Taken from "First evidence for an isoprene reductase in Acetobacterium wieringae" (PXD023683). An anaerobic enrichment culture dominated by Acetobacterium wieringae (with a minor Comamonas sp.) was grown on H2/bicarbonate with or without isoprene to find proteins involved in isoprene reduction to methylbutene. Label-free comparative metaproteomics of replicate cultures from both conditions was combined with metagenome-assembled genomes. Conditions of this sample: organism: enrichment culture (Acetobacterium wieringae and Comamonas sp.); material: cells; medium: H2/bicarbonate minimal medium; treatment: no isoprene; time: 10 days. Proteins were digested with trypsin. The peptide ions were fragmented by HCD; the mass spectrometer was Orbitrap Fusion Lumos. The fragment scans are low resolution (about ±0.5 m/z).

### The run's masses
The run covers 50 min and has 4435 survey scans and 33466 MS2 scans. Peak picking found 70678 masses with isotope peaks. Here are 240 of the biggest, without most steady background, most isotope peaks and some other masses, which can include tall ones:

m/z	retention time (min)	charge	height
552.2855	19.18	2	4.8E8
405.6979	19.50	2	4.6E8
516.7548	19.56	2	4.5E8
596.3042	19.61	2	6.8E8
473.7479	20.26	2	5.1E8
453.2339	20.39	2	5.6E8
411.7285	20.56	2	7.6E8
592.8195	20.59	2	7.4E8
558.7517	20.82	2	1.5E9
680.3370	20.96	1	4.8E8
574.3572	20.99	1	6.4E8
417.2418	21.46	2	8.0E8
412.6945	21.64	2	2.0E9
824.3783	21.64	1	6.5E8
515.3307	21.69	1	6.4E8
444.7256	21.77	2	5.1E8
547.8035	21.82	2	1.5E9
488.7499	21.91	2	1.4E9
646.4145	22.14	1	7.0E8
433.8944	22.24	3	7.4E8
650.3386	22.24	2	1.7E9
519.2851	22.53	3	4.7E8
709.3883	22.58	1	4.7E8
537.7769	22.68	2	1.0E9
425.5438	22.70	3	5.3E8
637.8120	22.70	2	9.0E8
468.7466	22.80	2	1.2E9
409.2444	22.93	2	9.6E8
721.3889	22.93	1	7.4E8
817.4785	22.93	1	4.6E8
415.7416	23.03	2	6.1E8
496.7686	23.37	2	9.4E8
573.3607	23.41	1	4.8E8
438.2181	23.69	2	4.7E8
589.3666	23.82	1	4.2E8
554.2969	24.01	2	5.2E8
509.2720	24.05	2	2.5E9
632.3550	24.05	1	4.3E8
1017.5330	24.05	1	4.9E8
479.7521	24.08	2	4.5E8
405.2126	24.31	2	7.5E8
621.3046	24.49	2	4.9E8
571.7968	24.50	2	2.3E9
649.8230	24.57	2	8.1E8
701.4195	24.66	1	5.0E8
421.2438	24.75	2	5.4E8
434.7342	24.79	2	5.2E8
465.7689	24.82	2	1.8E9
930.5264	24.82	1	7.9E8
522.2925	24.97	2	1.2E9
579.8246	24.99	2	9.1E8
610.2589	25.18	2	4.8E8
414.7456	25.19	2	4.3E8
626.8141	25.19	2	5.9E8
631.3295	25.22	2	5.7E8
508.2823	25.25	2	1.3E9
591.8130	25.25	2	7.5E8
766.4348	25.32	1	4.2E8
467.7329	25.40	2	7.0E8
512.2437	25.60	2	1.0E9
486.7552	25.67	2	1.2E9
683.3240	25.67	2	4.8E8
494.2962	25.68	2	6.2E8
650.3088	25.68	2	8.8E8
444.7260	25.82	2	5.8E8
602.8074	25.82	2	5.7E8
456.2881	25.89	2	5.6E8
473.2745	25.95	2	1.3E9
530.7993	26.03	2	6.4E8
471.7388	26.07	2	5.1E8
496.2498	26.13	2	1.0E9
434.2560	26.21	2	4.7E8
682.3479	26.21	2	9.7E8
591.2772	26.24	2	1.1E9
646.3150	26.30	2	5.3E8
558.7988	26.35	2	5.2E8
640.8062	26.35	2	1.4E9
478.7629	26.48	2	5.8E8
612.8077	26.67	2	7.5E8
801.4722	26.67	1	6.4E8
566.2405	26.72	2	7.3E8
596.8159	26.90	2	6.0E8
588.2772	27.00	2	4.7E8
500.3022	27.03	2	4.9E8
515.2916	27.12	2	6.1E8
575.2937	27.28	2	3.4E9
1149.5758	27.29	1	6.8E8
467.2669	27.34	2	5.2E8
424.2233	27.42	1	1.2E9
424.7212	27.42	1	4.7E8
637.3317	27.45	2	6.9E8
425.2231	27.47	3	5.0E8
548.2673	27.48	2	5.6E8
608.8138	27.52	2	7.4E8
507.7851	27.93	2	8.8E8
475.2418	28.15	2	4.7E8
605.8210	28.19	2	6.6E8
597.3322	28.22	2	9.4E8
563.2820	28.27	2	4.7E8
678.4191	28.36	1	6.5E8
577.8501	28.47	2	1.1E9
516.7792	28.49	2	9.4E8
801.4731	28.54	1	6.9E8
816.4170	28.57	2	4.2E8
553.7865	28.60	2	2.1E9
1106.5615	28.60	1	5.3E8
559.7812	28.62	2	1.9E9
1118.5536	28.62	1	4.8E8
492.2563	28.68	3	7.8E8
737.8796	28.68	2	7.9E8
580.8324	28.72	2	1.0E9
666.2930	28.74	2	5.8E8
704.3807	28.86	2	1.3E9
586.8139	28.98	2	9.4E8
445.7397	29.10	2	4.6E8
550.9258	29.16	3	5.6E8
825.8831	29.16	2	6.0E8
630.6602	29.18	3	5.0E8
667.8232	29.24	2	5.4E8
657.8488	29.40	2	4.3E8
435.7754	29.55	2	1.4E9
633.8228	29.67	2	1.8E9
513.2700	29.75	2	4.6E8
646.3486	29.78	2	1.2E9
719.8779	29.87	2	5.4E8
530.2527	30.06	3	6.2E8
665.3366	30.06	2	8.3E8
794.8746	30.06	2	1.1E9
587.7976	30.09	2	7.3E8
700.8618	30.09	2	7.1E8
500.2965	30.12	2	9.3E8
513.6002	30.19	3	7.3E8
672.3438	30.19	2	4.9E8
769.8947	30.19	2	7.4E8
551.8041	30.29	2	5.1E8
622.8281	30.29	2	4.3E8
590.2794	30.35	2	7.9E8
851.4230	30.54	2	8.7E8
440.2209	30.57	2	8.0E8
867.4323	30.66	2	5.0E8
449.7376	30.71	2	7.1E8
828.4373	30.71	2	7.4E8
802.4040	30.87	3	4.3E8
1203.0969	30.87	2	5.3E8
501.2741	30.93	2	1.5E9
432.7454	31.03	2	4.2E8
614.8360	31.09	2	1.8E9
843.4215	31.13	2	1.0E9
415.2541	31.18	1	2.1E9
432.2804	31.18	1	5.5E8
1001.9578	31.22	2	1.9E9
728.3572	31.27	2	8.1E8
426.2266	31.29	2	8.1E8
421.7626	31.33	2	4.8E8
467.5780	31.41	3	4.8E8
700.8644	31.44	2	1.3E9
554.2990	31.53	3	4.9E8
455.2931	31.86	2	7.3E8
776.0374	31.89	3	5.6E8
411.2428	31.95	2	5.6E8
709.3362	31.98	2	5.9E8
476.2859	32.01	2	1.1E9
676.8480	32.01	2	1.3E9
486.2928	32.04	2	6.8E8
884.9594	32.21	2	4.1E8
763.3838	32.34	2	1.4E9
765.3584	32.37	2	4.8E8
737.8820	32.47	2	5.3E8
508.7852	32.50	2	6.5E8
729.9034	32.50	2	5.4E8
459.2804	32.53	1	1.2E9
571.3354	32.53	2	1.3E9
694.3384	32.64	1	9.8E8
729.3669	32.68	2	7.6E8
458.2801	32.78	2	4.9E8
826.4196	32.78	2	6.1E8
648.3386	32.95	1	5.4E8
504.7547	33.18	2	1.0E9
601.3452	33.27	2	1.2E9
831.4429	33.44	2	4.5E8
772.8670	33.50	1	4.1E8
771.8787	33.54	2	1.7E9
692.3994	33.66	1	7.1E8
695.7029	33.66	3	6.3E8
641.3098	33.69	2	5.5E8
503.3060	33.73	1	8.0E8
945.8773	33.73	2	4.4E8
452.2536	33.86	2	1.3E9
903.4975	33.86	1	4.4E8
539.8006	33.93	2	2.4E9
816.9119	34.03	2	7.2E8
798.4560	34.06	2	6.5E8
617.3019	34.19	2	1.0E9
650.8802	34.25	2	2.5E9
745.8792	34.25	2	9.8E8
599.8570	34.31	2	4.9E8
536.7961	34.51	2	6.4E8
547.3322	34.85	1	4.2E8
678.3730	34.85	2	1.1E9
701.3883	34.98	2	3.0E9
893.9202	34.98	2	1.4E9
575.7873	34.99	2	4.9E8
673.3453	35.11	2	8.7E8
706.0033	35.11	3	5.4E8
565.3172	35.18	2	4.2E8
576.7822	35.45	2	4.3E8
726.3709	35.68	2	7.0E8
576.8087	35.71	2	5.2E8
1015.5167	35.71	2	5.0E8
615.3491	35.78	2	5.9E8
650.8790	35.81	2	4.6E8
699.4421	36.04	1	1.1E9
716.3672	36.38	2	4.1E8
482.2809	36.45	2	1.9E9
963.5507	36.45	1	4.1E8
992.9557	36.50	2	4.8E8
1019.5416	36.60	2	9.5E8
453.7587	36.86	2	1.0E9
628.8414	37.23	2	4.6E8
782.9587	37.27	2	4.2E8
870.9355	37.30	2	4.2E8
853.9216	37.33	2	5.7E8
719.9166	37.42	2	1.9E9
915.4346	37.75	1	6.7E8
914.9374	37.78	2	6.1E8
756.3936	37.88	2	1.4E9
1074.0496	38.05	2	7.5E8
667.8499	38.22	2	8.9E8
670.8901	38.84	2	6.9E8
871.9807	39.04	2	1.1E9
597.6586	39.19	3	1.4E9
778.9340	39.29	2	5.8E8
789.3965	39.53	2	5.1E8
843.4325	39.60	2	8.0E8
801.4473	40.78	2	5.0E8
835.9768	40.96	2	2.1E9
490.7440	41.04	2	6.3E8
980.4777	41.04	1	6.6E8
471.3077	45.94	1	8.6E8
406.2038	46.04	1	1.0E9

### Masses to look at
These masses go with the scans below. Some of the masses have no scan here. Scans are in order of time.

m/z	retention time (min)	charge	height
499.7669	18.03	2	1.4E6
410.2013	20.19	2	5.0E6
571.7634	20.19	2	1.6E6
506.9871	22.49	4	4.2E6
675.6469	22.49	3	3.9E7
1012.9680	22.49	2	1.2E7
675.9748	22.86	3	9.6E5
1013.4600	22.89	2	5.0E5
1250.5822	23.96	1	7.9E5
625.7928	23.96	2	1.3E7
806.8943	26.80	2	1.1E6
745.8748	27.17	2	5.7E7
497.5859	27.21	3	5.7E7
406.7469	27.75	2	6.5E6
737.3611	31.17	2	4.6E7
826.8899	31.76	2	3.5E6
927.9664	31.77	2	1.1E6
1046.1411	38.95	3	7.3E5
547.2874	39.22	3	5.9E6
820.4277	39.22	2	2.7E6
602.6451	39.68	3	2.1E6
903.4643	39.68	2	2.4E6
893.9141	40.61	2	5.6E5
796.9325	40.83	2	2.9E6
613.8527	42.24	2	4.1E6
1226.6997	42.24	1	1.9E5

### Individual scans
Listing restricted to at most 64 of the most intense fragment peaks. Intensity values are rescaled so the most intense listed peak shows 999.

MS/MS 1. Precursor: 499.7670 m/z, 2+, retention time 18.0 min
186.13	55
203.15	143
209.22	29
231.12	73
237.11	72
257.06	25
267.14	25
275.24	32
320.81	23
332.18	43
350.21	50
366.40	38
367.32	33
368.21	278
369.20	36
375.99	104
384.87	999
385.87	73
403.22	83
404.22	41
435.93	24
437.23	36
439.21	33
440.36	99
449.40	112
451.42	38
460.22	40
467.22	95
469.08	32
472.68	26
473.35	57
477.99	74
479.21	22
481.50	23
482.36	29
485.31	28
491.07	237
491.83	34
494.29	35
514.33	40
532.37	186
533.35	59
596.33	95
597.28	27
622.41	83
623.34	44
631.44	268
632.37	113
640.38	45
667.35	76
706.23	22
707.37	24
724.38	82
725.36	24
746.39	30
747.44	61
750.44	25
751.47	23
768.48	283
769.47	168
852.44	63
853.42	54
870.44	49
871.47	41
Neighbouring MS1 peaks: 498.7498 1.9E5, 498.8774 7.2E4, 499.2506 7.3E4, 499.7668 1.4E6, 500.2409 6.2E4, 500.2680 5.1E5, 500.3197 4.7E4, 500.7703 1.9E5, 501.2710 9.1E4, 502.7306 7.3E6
Top hit: TEHVEAGKK, probability 0.99
Matched peaks:
275.24: y2
332.18: y3
403.22: y4
532.37: y5
631.44: y6
768.48: y7
384.87: y7++
231.12: b2
368.21: b3
467.22: b4
596.33: b5
667.35: b6
724.38: b7
852.44: b8
514.33: y5-H2O
750.44: y7-H2O
375.99: y7-H2O++
440.36: y8-H2O++
350.21: b3-H2O
203.15: a2
449.40: y8++ or b4-H2O
491.07: parent-H2O++
369.20: b3 iso1
533.35: y5 iso1
597.28: b5 iso1
632.37: y6 iso1
725.36: b7 iso1
769.47: y7 iso1

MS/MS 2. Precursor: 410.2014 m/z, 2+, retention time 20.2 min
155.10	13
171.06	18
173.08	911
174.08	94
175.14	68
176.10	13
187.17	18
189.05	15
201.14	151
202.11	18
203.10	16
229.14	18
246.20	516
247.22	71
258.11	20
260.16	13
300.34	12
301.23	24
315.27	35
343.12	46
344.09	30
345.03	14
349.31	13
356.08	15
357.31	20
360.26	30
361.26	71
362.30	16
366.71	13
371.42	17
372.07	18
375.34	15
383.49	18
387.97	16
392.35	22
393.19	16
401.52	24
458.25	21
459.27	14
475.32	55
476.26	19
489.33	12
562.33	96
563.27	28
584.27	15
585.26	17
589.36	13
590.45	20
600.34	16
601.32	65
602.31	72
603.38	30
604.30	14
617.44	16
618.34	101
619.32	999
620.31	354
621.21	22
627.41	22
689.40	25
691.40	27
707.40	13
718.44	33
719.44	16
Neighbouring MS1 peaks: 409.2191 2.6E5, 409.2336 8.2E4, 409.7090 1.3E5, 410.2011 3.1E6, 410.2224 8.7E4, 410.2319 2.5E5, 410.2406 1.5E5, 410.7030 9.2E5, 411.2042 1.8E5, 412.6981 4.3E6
Top hit: SLGSNN[Deamidated]AR, probability 0.95
Matched peaks:
175.14: y1
246.20: y2
361.26: y3
475.32: y4
562.33: y5
619.32: y6
201.14: b2
343.12: y3-H2O
458.25: y4-NH3
601.32: y6-H2O
602.31: y6-NH3
627.41: b7-H2O
173.08: a2
362.30: y3 iso1
476.26: y4 iso1
563.27: y5 iso1
603.38: y6-NH3 iso1
620.31: y6 iso1

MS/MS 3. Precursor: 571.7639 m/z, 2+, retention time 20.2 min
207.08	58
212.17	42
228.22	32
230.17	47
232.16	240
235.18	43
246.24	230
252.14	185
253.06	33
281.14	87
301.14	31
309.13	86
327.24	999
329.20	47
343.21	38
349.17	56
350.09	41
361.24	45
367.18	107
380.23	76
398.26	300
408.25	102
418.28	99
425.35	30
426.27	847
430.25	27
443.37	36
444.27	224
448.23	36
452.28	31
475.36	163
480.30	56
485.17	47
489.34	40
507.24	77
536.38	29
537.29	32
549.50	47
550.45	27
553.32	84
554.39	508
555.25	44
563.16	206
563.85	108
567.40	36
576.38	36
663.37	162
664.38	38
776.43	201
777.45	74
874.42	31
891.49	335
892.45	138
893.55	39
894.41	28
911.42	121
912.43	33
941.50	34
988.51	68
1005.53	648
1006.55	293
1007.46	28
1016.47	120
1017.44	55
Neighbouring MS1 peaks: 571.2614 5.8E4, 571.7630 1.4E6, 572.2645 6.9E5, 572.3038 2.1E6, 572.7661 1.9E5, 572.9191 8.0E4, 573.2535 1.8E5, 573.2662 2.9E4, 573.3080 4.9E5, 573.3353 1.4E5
Top hit: HNDLSQTDGR, probability 0.99
Matched peaks:
232.16: y2
448.23: y4
576.38: y5
663.37: y6
776.43: y7
891.49: y8
1005.53: y9
252.14: b2
367.18: b3
480.30: b4
567.40: b5
911.42: b8
329.20: y3-H2O
430.25: y4-H2O
874.42: y8-NH3
988.51: y9-NH3
235.18: b2-NH3
349.17: b3-H2O
452.28: a4
664.38: y6 iso1
777.45: y7 iso1
892.45: y8 iso1
912.43: b8 iso1
1006.55: y9 iso1

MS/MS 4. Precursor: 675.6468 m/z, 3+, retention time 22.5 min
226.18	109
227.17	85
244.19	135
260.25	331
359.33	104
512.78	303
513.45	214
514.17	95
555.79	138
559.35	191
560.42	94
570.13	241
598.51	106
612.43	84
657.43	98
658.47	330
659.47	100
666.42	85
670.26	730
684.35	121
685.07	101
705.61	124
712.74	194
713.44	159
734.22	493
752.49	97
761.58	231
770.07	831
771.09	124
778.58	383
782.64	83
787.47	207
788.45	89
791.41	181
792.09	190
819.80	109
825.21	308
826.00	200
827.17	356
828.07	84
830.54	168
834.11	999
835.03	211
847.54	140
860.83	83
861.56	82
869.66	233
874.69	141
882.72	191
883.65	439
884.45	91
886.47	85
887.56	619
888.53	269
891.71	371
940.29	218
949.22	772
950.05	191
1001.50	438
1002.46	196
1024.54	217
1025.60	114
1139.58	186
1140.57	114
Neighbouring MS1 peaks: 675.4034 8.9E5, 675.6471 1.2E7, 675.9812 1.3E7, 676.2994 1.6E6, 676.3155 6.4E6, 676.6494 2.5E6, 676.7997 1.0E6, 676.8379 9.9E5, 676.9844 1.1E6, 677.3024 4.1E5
Top hit: KDEADGGNVDHGGDGNQVIK, probability 0.99
Matched peaks:
260.25: y2
359.33: y3
658.47: y6
830.54: y8
887.56: y9
1024.54: y10
512.78: y10++
1139.58: y11
705.61: y14++
734.22: y15++
791.41: y16++
827.17: y17++
891.71: y18++
949.22: y19++
244.19: b2
559.35: b5
787.47: b8
886.47: b9
1001.50: b10
598.51: b12++
684.35: b14++
770.07: b16++
834.11: b17++
883.65: b18++
226.18: b2-H2O
570.13: b11++ or y11++
560.42: b5 iso1
659.47: y6 iso1
788.45: b8 iso1
888.53: y9 iso1
1002.46: b10 iso1
1025.60: y10 iso1
1140.57: y11 iso1

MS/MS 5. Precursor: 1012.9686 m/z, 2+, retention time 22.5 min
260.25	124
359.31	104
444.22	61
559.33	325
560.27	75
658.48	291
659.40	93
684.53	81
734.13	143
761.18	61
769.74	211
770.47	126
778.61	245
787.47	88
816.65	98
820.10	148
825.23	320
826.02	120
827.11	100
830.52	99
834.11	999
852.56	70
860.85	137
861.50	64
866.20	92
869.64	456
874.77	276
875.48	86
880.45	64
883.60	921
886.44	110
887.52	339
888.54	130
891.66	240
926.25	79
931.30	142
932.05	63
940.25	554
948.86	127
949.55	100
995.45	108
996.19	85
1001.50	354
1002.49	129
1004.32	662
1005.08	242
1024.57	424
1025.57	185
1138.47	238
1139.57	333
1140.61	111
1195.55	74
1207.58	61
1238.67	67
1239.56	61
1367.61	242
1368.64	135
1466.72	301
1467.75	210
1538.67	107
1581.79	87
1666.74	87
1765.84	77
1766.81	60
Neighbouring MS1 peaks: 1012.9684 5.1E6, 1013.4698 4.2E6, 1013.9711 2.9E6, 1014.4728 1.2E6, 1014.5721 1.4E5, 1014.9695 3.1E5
The same neutral mass as scan 4, at another charge and at about the same time. The peaks in common include that scan's y3, y6, y8, y9, y10, y11, y15++ and y18++.
Top hit: KDEADGGNVDHGGDGNQVIK, probability 0.99
Matched peaks:
260.25: y2
359.31: y3
658.48: y6
830.52: y8
887.52: y9
1024.57: y10
1139.57: y11
1238.67: y12
1466.72: y15
734.13: y15++
1581.79: y16
891.66: y18++
444.22: b4
559.33: b5
787.47: b8
886.44: b9
1001.50: b10
1138.47: b11
1195.55: b12
1367.61: b14
684.53: b14++
1538.67: b16
1666.74: b17
834.11: b17++
1765.84: b18
883.60: b18++
940.25: b19++ or y19-H2O++
1004.32: parent-H2O++
560.27: b5 iso1
659.40: y6 iso1
888.54: y9 iso1
1002.49: b10 iso1
1025.57: y10 iso1
1140.61: y11 iso1
1239.56: y12 iso1
1368.64: b14 iso1
1467.75: y15 iso1
1766.81: b18 iso1

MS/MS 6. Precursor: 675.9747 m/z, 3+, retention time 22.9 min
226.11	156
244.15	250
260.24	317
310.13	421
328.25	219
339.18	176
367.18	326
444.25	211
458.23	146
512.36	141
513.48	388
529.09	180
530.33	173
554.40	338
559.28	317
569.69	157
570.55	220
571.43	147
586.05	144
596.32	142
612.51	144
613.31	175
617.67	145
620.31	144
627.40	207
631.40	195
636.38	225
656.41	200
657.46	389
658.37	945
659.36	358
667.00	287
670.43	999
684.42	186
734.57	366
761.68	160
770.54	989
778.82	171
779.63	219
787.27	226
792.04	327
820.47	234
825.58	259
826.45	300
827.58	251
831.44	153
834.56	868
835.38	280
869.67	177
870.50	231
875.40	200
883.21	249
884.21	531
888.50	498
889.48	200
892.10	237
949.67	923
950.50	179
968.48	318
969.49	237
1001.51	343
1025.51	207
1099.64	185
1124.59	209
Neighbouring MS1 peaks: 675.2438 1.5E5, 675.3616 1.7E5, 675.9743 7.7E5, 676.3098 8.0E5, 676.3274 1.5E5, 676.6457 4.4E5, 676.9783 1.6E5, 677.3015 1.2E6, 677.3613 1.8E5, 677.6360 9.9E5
Relative to scan 5, this peptide measures about 0.98 Da heavier. Shared peaks include that scan's b5, b8, b10, b14++, b17++, y2, y15++ and y18++.
Top hit: KDEADGGNVDHGGDGN[Deamidated]QVIK, probability 0.85; alternatively KDEADGGNVDHGGDGNQ[Deamidated]VIK, probability 0.10
Matched peaks for the first candidate:
260.24: y2
831.44: y8
888.50: y9
1025.51: y10
513.48: y10++
620.31: y12++
734.57: y15++
792.04: y16++
892.10: y18++
949.67: y19++
244.15: b2
444.25: b4
559.28: b5
787.27: b8
1001.51: b10
569.69: b11++
684.42: b14++
770.54: b16++
834.56: b17++
884.21: b18++
870.50: y9-H2O
226.11: b2-H2O
825.58: b17-H2O++
889.48: y9 iso1

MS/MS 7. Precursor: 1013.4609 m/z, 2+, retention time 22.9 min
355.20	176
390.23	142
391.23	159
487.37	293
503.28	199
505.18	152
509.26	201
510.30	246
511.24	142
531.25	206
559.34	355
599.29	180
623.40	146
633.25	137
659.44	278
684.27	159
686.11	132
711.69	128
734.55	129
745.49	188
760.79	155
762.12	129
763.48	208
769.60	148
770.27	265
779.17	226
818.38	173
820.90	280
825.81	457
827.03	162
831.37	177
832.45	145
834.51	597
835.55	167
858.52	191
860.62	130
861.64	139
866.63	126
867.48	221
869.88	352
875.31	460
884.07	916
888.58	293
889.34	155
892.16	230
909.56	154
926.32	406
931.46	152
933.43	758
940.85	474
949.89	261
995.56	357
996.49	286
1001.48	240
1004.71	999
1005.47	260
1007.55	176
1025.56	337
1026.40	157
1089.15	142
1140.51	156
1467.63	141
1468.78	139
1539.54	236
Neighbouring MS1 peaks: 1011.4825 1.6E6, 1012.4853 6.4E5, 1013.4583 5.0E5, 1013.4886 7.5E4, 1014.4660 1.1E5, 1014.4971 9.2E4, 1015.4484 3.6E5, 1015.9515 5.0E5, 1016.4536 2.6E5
Same neutral mass as scan 6, at another charge and at about the same time. Shared peaks include scan 6's b10, b17++, b18++, y8, y9, y10, y15++ and y18++.
Top hit: KDEADGGNVDHGGDGN[Deamidated]QVIK, probability 0.98
Matched peaks:
487.37: y4
659.44: y6
831.37: y8
888.58: y9
1025.56: y10
1140.51: y11
1467.63: y15
734.55: y15++
892.16: y18++
559.34: b5
1001.48: b10
1539.54: b16
834.51: b17++
884.07: b18++
1007.55: y10-H2O
355.20: b3-H2O
599.29: b6-NH3
531.25: a5
858.52: a9
1004.71: parent-H2O++
1026.40: y10 iso1
1468.78: y15 iso1

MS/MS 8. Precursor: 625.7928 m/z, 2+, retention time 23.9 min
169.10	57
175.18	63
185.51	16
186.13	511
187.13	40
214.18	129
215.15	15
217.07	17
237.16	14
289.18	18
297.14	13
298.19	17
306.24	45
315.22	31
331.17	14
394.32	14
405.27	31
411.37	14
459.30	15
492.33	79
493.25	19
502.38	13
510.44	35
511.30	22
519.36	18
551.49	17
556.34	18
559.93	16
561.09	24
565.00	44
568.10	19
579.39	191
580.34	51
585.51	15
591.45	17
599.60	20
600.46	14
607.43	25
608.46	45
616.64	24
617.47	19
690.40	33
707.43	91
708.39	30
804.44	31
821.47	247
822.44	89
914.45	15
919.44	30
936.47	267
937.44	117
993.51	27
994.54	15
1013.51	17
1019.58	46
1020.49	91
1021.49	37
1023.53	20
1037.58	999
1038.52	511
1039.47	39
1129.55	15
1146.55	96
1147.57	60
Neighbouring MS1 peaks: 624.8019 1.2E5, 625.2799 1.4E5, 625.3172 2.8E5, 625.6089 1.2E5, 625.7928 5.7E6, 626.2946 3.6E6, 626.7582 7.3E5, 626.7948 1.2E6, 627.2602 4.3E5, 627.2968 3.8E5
Top hit: NVTDNQSSVMR, probability 0.99
Matched peaks:
175.18: y1
306.24: y2
405.27: y3
492.33: y4
579.39: y5
707.43: y6
821.47: y7
936.47: y8
1037.58: y9
214.18: b2
315.22: b3
690.40: y6-NH3
804.44: y7-NH3
919.44: y8-NH3
1019.58: y9-H2O
1020.49: y9-NH3
510.44: y9-H2O++
186.13: a2
493.25: y4 iso1
580.34: y5 iso1
708.39: y6 iso1
822.44: y7 iso1
937.44: y8 iso1
1021.49: y9-NH3 iso1
1038.52: y9 iso1

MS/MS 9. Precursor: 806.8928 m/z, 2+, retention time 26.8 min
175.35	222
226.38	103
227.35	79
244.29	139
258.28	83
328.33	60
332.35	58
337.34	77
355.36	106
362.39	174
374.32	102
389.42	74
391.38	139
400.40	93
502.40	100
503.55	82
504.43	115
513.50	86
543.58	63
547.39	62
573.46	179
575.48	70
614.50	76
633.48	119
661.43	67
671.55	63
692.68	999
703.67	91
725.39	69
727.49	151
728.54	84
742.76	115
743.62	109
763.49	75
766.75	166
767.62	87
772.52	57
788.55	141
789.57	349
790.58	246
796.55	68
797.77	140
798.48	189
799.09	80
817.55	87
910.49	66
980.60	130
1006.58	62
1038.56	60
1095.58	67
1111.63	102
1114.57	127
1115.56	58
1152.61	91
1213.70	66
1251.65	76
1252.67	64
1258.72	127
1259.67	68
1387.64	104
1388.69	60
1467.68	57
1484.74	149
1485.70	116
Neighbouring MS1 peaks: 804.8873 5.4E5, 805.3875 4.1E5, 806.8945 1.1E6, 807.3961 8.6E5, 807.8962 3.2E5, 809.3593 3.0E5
Top hit: KPEFMYNQNVSQK, probability 0.99
Matched peaks:
362.39: y3
575.48: y5
703.67: y6
817.55: y7
980.60: y8
1111.63: y9
1258.72: y10
1387.64: y11
1484.74: y12
226.38: b2
355.36: b3
502.40: b4
633.48: b5
796.55: b6
910.49: b7
1038.56: b8
1152.61: b9
1251.65: b10
258.28: y2-NH3
400.40: y7-H2O++
547.39: y9-H2O++
337.34: b3-H2O
1252.67: b10 iso1
1259.67: y10 iso1
1388.69: y11 iso1
1485.70: y12 iso1

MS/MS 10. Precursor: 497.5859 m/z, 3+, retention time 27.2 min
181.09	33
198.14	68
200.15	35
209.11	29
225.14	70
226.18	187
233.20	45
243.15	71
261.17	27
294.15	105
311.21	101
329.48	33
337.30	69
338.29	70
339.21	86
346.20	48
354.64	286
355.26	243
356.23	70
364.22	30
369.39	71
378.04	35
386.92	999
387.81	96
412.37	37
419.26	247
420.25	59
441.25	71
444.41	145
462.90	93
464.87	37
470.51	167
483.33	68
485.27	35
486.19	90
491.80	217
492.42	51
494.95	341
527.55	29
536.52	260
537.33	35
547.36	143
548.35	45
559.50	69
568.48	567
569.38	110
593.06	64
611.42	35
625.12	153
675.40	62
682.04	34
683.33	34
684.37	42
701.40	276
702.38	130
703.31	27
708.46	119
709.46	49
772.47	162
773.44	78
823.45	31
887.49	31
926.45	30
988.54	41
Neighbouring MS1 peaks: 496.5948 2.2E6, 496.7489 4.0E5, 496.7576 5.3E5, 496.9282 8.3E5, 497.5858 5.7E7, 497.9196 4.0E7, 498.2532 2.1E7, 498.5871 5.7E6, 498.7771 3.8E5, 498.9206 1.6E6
Top hit: QNIFTDPQKPM[Oxidation]R, probability 0.99
Matched peaks:
419.26: y3
547.36: y4
675.40: y5
772.47: y6
386.92: y6++
887.49: y7
444.41: y7++
988.54: y8
494.95: y8++
568.48: y9++
625.12: y10++
682.04: y11++
243.15: b2
225.14: b2-H2O
226.18: b2-NH3
339.21: b3-NH3
485.27: b4-H2O
701.40: b6-H2O
491.80: parent-H2O+++
420.25: y3 iso1
548.35: y4 iso1
702.38: b6-H2O iso1
773.44: y6 iso1

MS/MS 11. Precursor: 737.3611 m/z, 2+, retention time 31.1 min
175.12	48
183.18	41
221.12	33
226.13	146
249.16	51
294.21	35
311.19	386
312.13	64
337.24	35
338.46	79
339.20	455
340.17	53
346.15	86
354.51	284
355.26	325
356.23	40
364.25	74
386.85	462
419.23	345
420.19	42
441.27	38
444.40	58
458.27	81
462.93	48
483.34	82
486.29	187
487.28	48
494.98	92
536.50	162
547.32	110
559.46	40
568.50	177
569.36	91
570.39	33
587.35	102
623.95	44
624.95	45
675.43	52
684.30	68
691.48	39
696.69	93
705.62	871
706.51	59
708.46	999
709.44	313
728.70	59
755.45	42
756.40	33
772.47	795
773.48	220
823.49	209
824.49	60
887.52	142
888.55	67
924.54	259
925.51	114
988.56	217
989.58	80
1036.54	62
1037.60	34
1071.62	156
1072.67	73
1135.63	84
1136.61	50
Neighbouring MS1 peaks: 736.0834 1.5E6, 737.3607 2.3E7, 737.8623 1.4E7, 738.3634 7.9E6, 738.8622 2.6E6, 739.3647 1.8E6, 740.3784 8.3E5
Compared with scan 10, this peptide measures about 17.03 Da lighter. Recurring here: that scan's y6, y6++, y7, y7++, y8, y8++, y9++ and y10++. Shifted by that mass: that scan's b2 to 226.13.
Top hit: [Gln->pyro-Glu]-QNIFTDPQKPM[Oxidation]R, probability 0.99
Matched peaks:
175.12: y1
419.23: y3
547.32: y4
675.43: y5
772.47: y6
386.85: y6++
887.52: y7
444.40: y7++
988.56: y8
494.98: y8++
1135.63: y9
568.50: y9++
624.95: y10++
226.13: b2
339.20: b3
486.29: b4
587.35: b5
755.45: y6-NH3
684.30: b6-H2O
311.19: a3
458.27: a4
420.19: y3 iso1
487.28: b4 iso1
773.48: y6 iso1
888.55: y7 iso1
989.58: y8 iso1
1136.61: y9 iso1

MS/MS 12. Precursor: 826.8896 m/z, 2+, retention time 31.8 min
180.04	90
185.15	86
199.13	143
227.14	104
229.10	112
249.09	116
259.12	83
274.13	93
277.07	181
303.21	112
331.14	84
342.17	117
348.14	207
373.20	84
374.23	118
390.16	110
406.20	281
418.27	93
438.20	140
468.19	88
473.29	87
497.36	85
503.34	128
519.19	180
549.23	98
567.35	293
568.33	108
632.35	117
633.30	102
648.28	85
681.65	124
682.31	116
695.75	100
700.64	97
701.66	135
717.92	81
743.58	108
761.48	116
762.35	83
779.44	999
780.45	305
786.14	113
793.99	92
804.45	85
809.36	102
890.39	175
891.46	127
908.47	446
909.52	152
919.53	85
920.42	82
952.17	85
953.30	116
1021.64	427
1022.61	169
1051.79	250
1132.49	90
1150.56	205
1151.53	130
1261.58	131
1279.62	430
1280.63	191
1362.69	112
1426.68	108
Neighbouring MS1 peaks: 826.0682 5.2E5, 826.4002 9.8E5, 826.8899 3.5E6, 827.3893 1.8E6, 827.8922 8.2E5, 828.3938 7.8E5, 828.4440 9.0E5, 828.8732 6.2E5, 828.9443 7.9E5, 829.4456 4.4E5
Top hit: ILM[Oxidation]EEIEPDEGSFK, probability 0.99
Matched peaks:
438.20: y4
567.35: y5
682.31: y6
779.44: y7
908.47: y8
1021.64: y9
1150.56: y10
1279.62: y11
1426.68: y12
227.14: b2
374.23: b3
503.34: b4
632.35: b5
1261.58: y11-H2O
568.33: y5 iso1
780.45: y7 iso1
909.52: y8 iso1
1022.61: y9 iso1
1151.53: y10 iso1
1280.63: y11 iso1

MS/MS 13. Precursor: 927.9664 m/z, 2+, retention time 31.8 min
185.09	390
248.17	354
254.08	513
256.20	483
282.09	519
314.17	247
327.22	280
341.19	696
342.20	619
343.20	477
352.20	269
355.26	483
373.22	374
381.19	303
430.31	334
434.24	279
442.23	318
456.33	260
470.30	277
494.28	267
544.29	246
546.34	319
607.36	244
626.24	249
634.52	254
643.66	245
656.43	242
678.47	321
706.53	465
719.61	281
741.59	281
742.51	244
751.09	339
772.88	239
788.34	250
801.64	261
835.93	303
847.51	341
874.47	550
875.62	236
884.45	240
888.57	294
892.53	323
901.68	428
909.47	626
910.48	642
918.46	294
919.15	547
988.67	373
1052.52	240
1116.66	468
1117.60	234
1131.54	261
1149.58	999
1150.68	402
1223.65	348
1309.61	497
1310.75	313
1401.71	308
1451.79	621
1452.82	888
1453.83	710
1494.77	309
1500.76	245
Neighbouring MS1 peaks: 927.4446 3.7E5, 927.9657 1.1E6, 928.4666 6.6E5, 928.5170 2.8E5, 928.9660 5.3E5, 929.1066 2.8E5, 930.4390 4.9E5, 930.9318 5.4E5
Top hit: ALAVVDHPDEFDGQLTK, probability 0.99
Matched peaks:
248.17: y2
546.34: y5
1052.52: y9
1149.58: y10
1401.71: y12
1500.76: y13
751.09: y13++
835.93: y15++
892.53: y16++
185.09: b2
256.20: b3
355.26: b4
706.53: b7
918.46: b9
1309.61: b12
1494.77: b14
1131.54: y10-H2O
327.22: a4
919.15: parent-H2O++
1150.68: y10 iso1
1310.75: b12 iso1

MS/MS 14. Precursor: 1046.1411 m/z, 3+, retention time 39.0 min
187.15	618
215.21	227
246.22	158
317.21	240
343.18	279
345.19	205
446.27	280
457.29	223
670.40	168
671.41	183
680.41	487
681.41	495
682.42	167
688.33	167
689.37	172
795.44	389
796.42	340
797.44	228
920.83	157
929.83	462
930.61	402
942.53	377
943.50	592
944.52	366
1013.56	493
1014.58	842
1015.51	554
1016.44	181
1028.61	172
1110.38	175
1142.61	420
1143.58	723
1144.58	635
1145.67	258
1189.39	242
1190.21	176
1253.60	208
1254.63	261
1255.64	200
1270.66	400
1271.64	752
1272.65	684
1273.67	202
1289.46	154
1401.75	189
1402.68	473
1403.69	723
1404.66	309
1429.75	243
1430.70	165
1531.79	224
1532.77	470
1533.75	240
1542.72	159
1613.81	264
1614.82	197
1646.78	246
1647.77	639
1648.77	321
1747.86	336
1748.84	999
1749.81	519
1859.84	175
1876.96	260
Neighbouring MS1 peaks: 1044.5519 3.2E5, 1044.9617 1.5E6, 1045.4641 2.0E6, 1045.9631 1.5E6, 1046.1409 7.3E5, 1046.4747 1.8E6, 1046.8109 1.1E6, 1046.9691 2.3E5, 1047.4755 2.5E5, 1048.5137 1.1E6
Top hit: NSDDQSLSAYLETVALSSETDKYDGDQGK, probability 0.90
Matched peaks:
1429.75: y13
1542.72: y14
1613.81: y15
1028.61: y19++
1110.38: y20++
1189.39: y22++
1289.46: y24++
317.21: b3
1401.75: y26-H2O++
1430.70: y13 iso1
1614.82: y15 iso1

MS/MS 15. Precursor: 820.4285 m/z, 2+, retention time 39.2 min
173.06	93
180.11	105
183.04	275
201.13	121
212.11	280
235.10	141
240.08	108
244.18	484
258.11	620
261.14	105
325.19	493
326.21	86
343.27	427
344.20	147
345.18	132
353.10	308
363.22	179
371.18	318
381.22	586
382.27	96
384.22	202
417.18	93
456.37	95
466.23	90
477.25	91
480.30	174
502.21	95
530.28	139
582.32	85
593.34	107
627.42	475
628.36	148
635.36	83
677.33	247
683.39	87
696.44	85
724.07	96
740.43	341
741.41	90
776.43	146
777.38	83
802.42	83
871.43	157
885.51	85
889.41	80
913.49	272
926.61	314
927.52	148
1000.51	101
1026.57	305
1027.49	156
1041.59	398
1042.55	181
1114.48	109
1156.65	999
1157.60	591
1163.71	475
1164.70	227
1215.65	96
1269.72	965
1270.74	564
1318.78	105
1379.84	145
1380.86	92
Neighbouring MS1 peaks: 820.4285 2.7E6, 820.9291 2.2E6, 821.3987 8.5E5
Top hit: EAGIIDDWIFVHPK, probability 0.99
Matched peaks:
244.18: y2
381.22: y3
480.30: y4
627.42: y5
740.43: y6
926.61: y7
1041.59: y8
1156.65: y9
1269.72: y10
635.36: y10++
201.13: b2
258.11: b3
371.18: b4
363.22: y3-H2O
183.04: b2-H2O
240.08: b3-H2O
466.23: b5-H2O
173.06: a2
456.37: a5
382.27: y3 iso1
628.36: y5 iso1
741.41: y6 iso1
927.52: y7 iso1
1042.55: y8 iso1
1157.60: y9 iso1
1270.74: y10 iso1

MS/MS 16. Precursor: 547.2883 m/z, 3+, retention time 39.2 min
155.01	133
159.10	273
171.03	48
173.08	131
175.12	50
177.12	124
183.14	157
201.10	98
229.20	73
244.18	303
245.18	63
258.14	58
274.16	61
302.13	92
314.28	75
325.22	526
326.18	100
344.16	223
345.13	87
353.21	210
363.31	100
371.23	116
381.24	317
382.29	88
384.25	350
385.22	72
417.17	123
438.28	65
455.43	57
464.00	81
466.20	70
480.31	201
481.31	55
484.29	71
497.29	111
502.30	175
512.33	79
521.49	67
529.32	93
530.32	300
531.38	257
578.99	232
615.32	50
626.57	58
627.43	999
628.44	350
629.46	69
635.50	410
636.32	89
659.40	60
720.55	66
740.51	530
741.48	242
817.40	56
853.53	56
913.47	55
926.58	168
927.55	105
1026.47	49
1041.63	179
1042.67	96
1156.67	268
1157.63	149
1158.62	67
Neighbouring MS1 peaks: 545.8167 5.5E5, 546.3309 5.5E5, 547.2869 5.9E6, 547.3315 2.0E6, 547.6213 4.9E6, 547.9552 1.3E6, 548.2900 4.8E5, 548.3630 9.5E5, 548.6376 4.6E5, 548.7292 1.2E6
Same neutral mass as scan 15, in a different charge state and at about the same time. Recurring here: scan 15's y3, y4, y5, y6, y7, y8, y9 and y10++.
Top hit: EAGIIDDWIFVHPK, probability 0.99
Matched peaks:
244.18: y2
381.24: y3
480.31: y4
627.43: y5
314.28: y5++
740.51: y6
926.58: y7
464.00: y7++
1041.63: y8
521.49: y8++
1156.67: y9
578.99: y9++
635.50: y10++
720.55: y12++
201.10: b2
258.14: b3
371.23: b4
484.29: b5
363.31: y3-H2O
512.33: y8-H2O++
626.57: y10-H2O++
183.14: b2-H2O
353.21: b4-H2O
173.08: a2
159.10: W immonium
382.29: y3 iso1
481.31: y4 iso1
628.44: y5 iso1
741.48: y6 iso1
927.55: y7 iso1
1042.67: y8 iso1
1157.63: y9 iso1

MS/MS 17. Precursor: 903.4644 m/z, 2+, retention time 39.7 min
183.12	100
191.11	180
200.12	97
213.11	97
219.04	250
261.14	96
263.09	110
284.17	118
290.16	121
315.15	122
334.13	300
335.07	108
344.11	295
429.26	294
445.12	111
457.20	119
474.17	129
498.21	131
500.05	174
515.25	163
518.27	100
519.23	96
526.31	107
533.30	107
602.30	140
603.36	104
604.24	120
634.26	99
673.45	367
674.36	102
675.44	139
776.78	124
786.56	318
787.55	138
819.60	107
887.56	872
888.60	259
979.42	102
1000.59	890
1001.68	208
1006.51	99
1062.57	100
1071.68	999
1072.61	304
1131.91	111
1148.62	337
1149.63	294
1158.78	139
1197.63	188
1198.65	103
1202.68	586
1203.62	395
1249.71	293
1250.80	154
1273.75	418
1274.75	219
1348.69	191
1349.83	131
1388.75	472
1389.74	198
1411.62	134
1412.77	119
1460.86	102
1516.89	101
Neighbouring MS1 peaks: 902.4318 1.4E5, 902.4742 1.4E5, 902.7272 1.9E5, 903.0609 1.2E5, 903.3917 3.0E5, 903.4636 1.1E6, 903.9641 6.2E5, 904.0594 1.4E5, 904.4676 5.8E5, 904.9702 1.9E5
Top hit: AFAQDAMALTLAQEAVR, probability 0.99
Matched peaks:
474.17: y4
602.30: y5
673.45: y6
786.56: y7
887.56: y8
1000.59: y9
1071.68: y10
1202.68: y11
1273.75: y12
1388.75: y13
1516.89: y14
219.04: b2
290.16: b3
533.30: b5
604.24: b6
457.20: y4-NH3
515.25: b5-H2O
191.11: a2
674.36: y6 iso1
787.55: y7 iso1
888.60: y8 iso1
1001.68: y9 iso1
1072.61: y10 iso1
1203.62: y11 iso1
1274.75: y12 iso1
1389.74: y13 iso1

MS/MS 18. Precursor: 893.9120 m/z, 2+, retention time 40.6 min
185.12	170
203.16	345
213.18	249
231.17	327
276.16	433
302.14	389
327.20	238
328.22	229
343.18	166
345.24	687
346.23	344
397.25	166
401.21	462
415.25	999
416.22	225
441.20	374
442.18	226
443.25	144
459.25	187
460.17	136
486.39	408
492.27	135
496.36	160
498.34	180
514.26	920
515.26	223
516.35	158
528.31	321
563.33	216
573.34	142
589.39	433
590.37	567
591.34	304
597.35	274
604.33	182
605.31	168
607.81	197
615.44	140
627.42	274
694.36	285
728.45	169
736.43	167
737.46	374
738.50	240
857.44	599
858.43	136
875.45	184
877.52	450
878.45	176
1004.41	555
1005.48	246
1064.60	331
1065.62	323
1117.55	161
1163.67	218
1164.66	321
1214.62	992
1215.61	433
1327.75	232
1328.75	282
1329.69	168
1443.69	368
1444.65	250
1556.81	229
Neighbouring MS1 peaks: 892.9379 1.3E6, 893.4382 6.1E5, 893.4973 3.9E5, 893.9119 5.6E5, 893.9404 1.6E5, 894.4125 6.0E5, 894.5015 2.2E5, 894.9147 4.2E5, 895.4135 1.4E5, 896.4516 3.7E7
Top hit: MVIDNPLFYMGDDTR, probability 0.99
Matched peaks:
276.16: y2
563.33: y5
694.36: y6
857.44: y7
1004.41: y8
1117.55: y9
1214.62: y10
607.81: y10++
1328.75: y11
1443.69: y12
1556.81: y13
231.17: b2
459.25: b4
573.34: b5
213.18: b2-H2O
441.20: b4-H2O
203.16: a2
858.43: y7 iso1
1005.48: y8 iso1
1215.61: y10 iso1
1329.69: y11 iso1
1444.65: y12 iso1

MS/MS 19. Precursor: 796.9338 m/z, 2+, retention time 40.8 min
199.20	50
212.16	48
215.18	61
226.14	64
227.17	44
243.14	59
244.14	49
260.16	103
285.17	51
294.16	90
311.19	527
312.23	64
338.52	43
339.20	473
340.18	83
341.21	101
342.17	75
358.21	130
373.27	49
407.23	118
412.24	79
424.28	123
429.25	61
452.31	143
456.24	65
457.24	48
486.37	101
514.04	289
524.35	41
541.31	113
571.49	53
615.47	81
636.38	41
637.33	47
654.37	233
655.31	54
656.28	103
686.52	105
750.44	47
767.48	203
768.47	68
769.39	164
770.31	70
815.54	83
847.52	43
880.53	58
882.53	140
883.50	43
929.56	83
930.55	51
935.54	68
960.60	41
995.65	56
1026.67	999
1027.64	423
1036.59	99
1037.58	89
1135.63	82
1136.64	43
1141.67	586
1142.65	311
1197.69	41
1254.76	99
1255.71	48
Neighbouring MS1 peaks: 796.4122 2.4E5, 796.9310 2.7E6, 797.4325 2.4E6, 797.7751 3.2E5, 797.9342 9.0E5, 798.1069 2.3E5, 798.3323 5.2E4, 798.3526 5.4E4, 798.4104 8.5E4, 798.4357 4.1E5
Top hit: [Gln->pyro-Glu]-QNIIDPNEAELIIK, probability 0.99
Matched peaks:
260.16: y2
373.27: y3
486.37: y4
615.47: y5
686.52: y6
815.54: y7
929.56: y8
1026.67: y9
514.04: y9++
1141.67: y10
571.49: y10++
1254.76: y11
226.14: b2
339.20: b3
452.31: b4
243.14: y2-NH3
960.60: b9-H2O
311.19: a3
424.28: a4
636.38: a6
750.44: a7
930.55: y8 iso1
1027.64: y9 iso1
1142.65: y10 iso1
1255.71: y11 iso1

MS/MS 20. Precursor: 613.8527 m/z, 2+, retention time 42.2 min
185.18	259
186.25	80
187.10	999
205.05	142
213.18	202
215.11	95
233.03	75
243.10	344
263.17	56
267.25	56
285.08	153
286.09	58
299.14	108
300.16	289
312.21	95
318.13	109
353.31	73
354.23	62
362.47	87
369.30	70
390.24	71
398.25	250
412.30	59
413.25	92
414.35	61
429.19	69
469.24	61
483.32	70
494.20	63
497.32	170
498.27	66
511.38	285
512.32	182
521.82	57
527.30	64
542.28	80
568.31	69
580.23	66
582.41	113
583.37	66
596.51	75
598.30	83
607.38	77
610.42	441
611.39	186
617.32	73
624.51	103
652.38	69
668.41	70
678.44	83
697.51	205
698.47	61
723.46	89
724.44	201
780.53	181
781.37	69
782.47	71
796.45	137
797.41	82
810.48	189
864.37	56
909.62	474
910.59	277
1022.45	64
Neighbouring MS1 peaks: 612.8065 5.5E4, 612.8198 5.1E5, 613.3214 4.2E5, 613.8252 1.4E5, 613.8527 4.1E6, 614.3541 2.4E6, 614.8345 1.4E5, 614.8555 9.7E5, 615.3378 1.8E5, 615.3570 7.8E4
Top hit: VLVGQIIGEIEG, probability 0.99
Matched peaks:
205.05: y2
318.13: y3
617.32: y6
213.18: b2
312.21: b3
369.30: b4
497.32: b5
610.42: b6
723.46: b7
780.53: b8
909.62: b9
187.10: y2-H2O
300.16: y3-H2O
429.19: y4-H2O
185.18: a2
469.24: a5
582.41: a6
498.27: b5 iso1
611.39: b6 iso1
781.37: b8 iso1
910.59: b9 iso1

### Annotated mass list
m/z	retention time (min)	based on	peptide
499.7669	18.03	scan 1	TEHVEAGKK
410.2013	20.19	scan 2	SLGSNN[Deamidated]AR
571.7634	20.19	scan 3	HNDLSQTDGR
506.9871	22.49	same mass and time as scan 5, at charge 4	KDEADGGNVDHGGDGNQVIK
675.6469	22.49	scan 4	KDEADGGNVDHGGDGNQVIK
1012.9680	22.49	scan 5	KDEADGGNVDHGGDGNQVIK
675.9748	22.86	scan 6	KDEADGGNVDHGGDGN[Deamidated]QVIK (site uncertain)
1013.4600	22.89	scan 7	KDEADGGNVDHGGDGN[Deamidated]QVIK
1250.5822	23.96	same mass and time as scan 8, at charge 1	NVTDNQSSVMR
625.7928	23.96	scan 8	NVTDNQSSVMR
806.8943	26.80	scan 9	KPEFMYNQNVSQK
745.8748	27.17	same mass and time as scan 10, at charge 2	QNIFTDPQKPM[Oxidation]R
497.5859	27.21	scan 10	QNIFTDPQKPM[Oxidation]R
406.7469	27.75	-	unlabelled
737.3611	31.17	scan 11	[Gln->pyro-Glu]-QNIFTDPQKPM[Oxidation]R
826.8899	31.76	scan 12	ILM[Oxidation]EEIEPDEGSFK
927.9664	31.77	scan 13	ALAVVDHPDEFDGQLTK
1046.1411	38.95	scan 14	NSDDQSLSAYLETVALSSETDKYDGDQGK
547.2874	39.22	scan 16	EAGIIDDWIFVHPK
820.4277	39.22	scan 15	EAGIIDDWIFVHPK
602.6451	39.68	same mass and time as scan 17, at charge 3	AFAQDAMALTLAQEAVR
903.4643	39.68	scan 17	AFAQDAMALTLAQEAVR
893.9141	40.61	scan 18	MVIDNPLFYMGDDTR
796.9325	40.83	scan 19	[Gln->pyro-Glu]-QNIIDPNEAELIIK
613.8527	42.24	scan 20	VLVGQIIGEIEG
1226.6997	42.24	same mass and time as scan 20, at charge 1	VLVGQIIGEIEG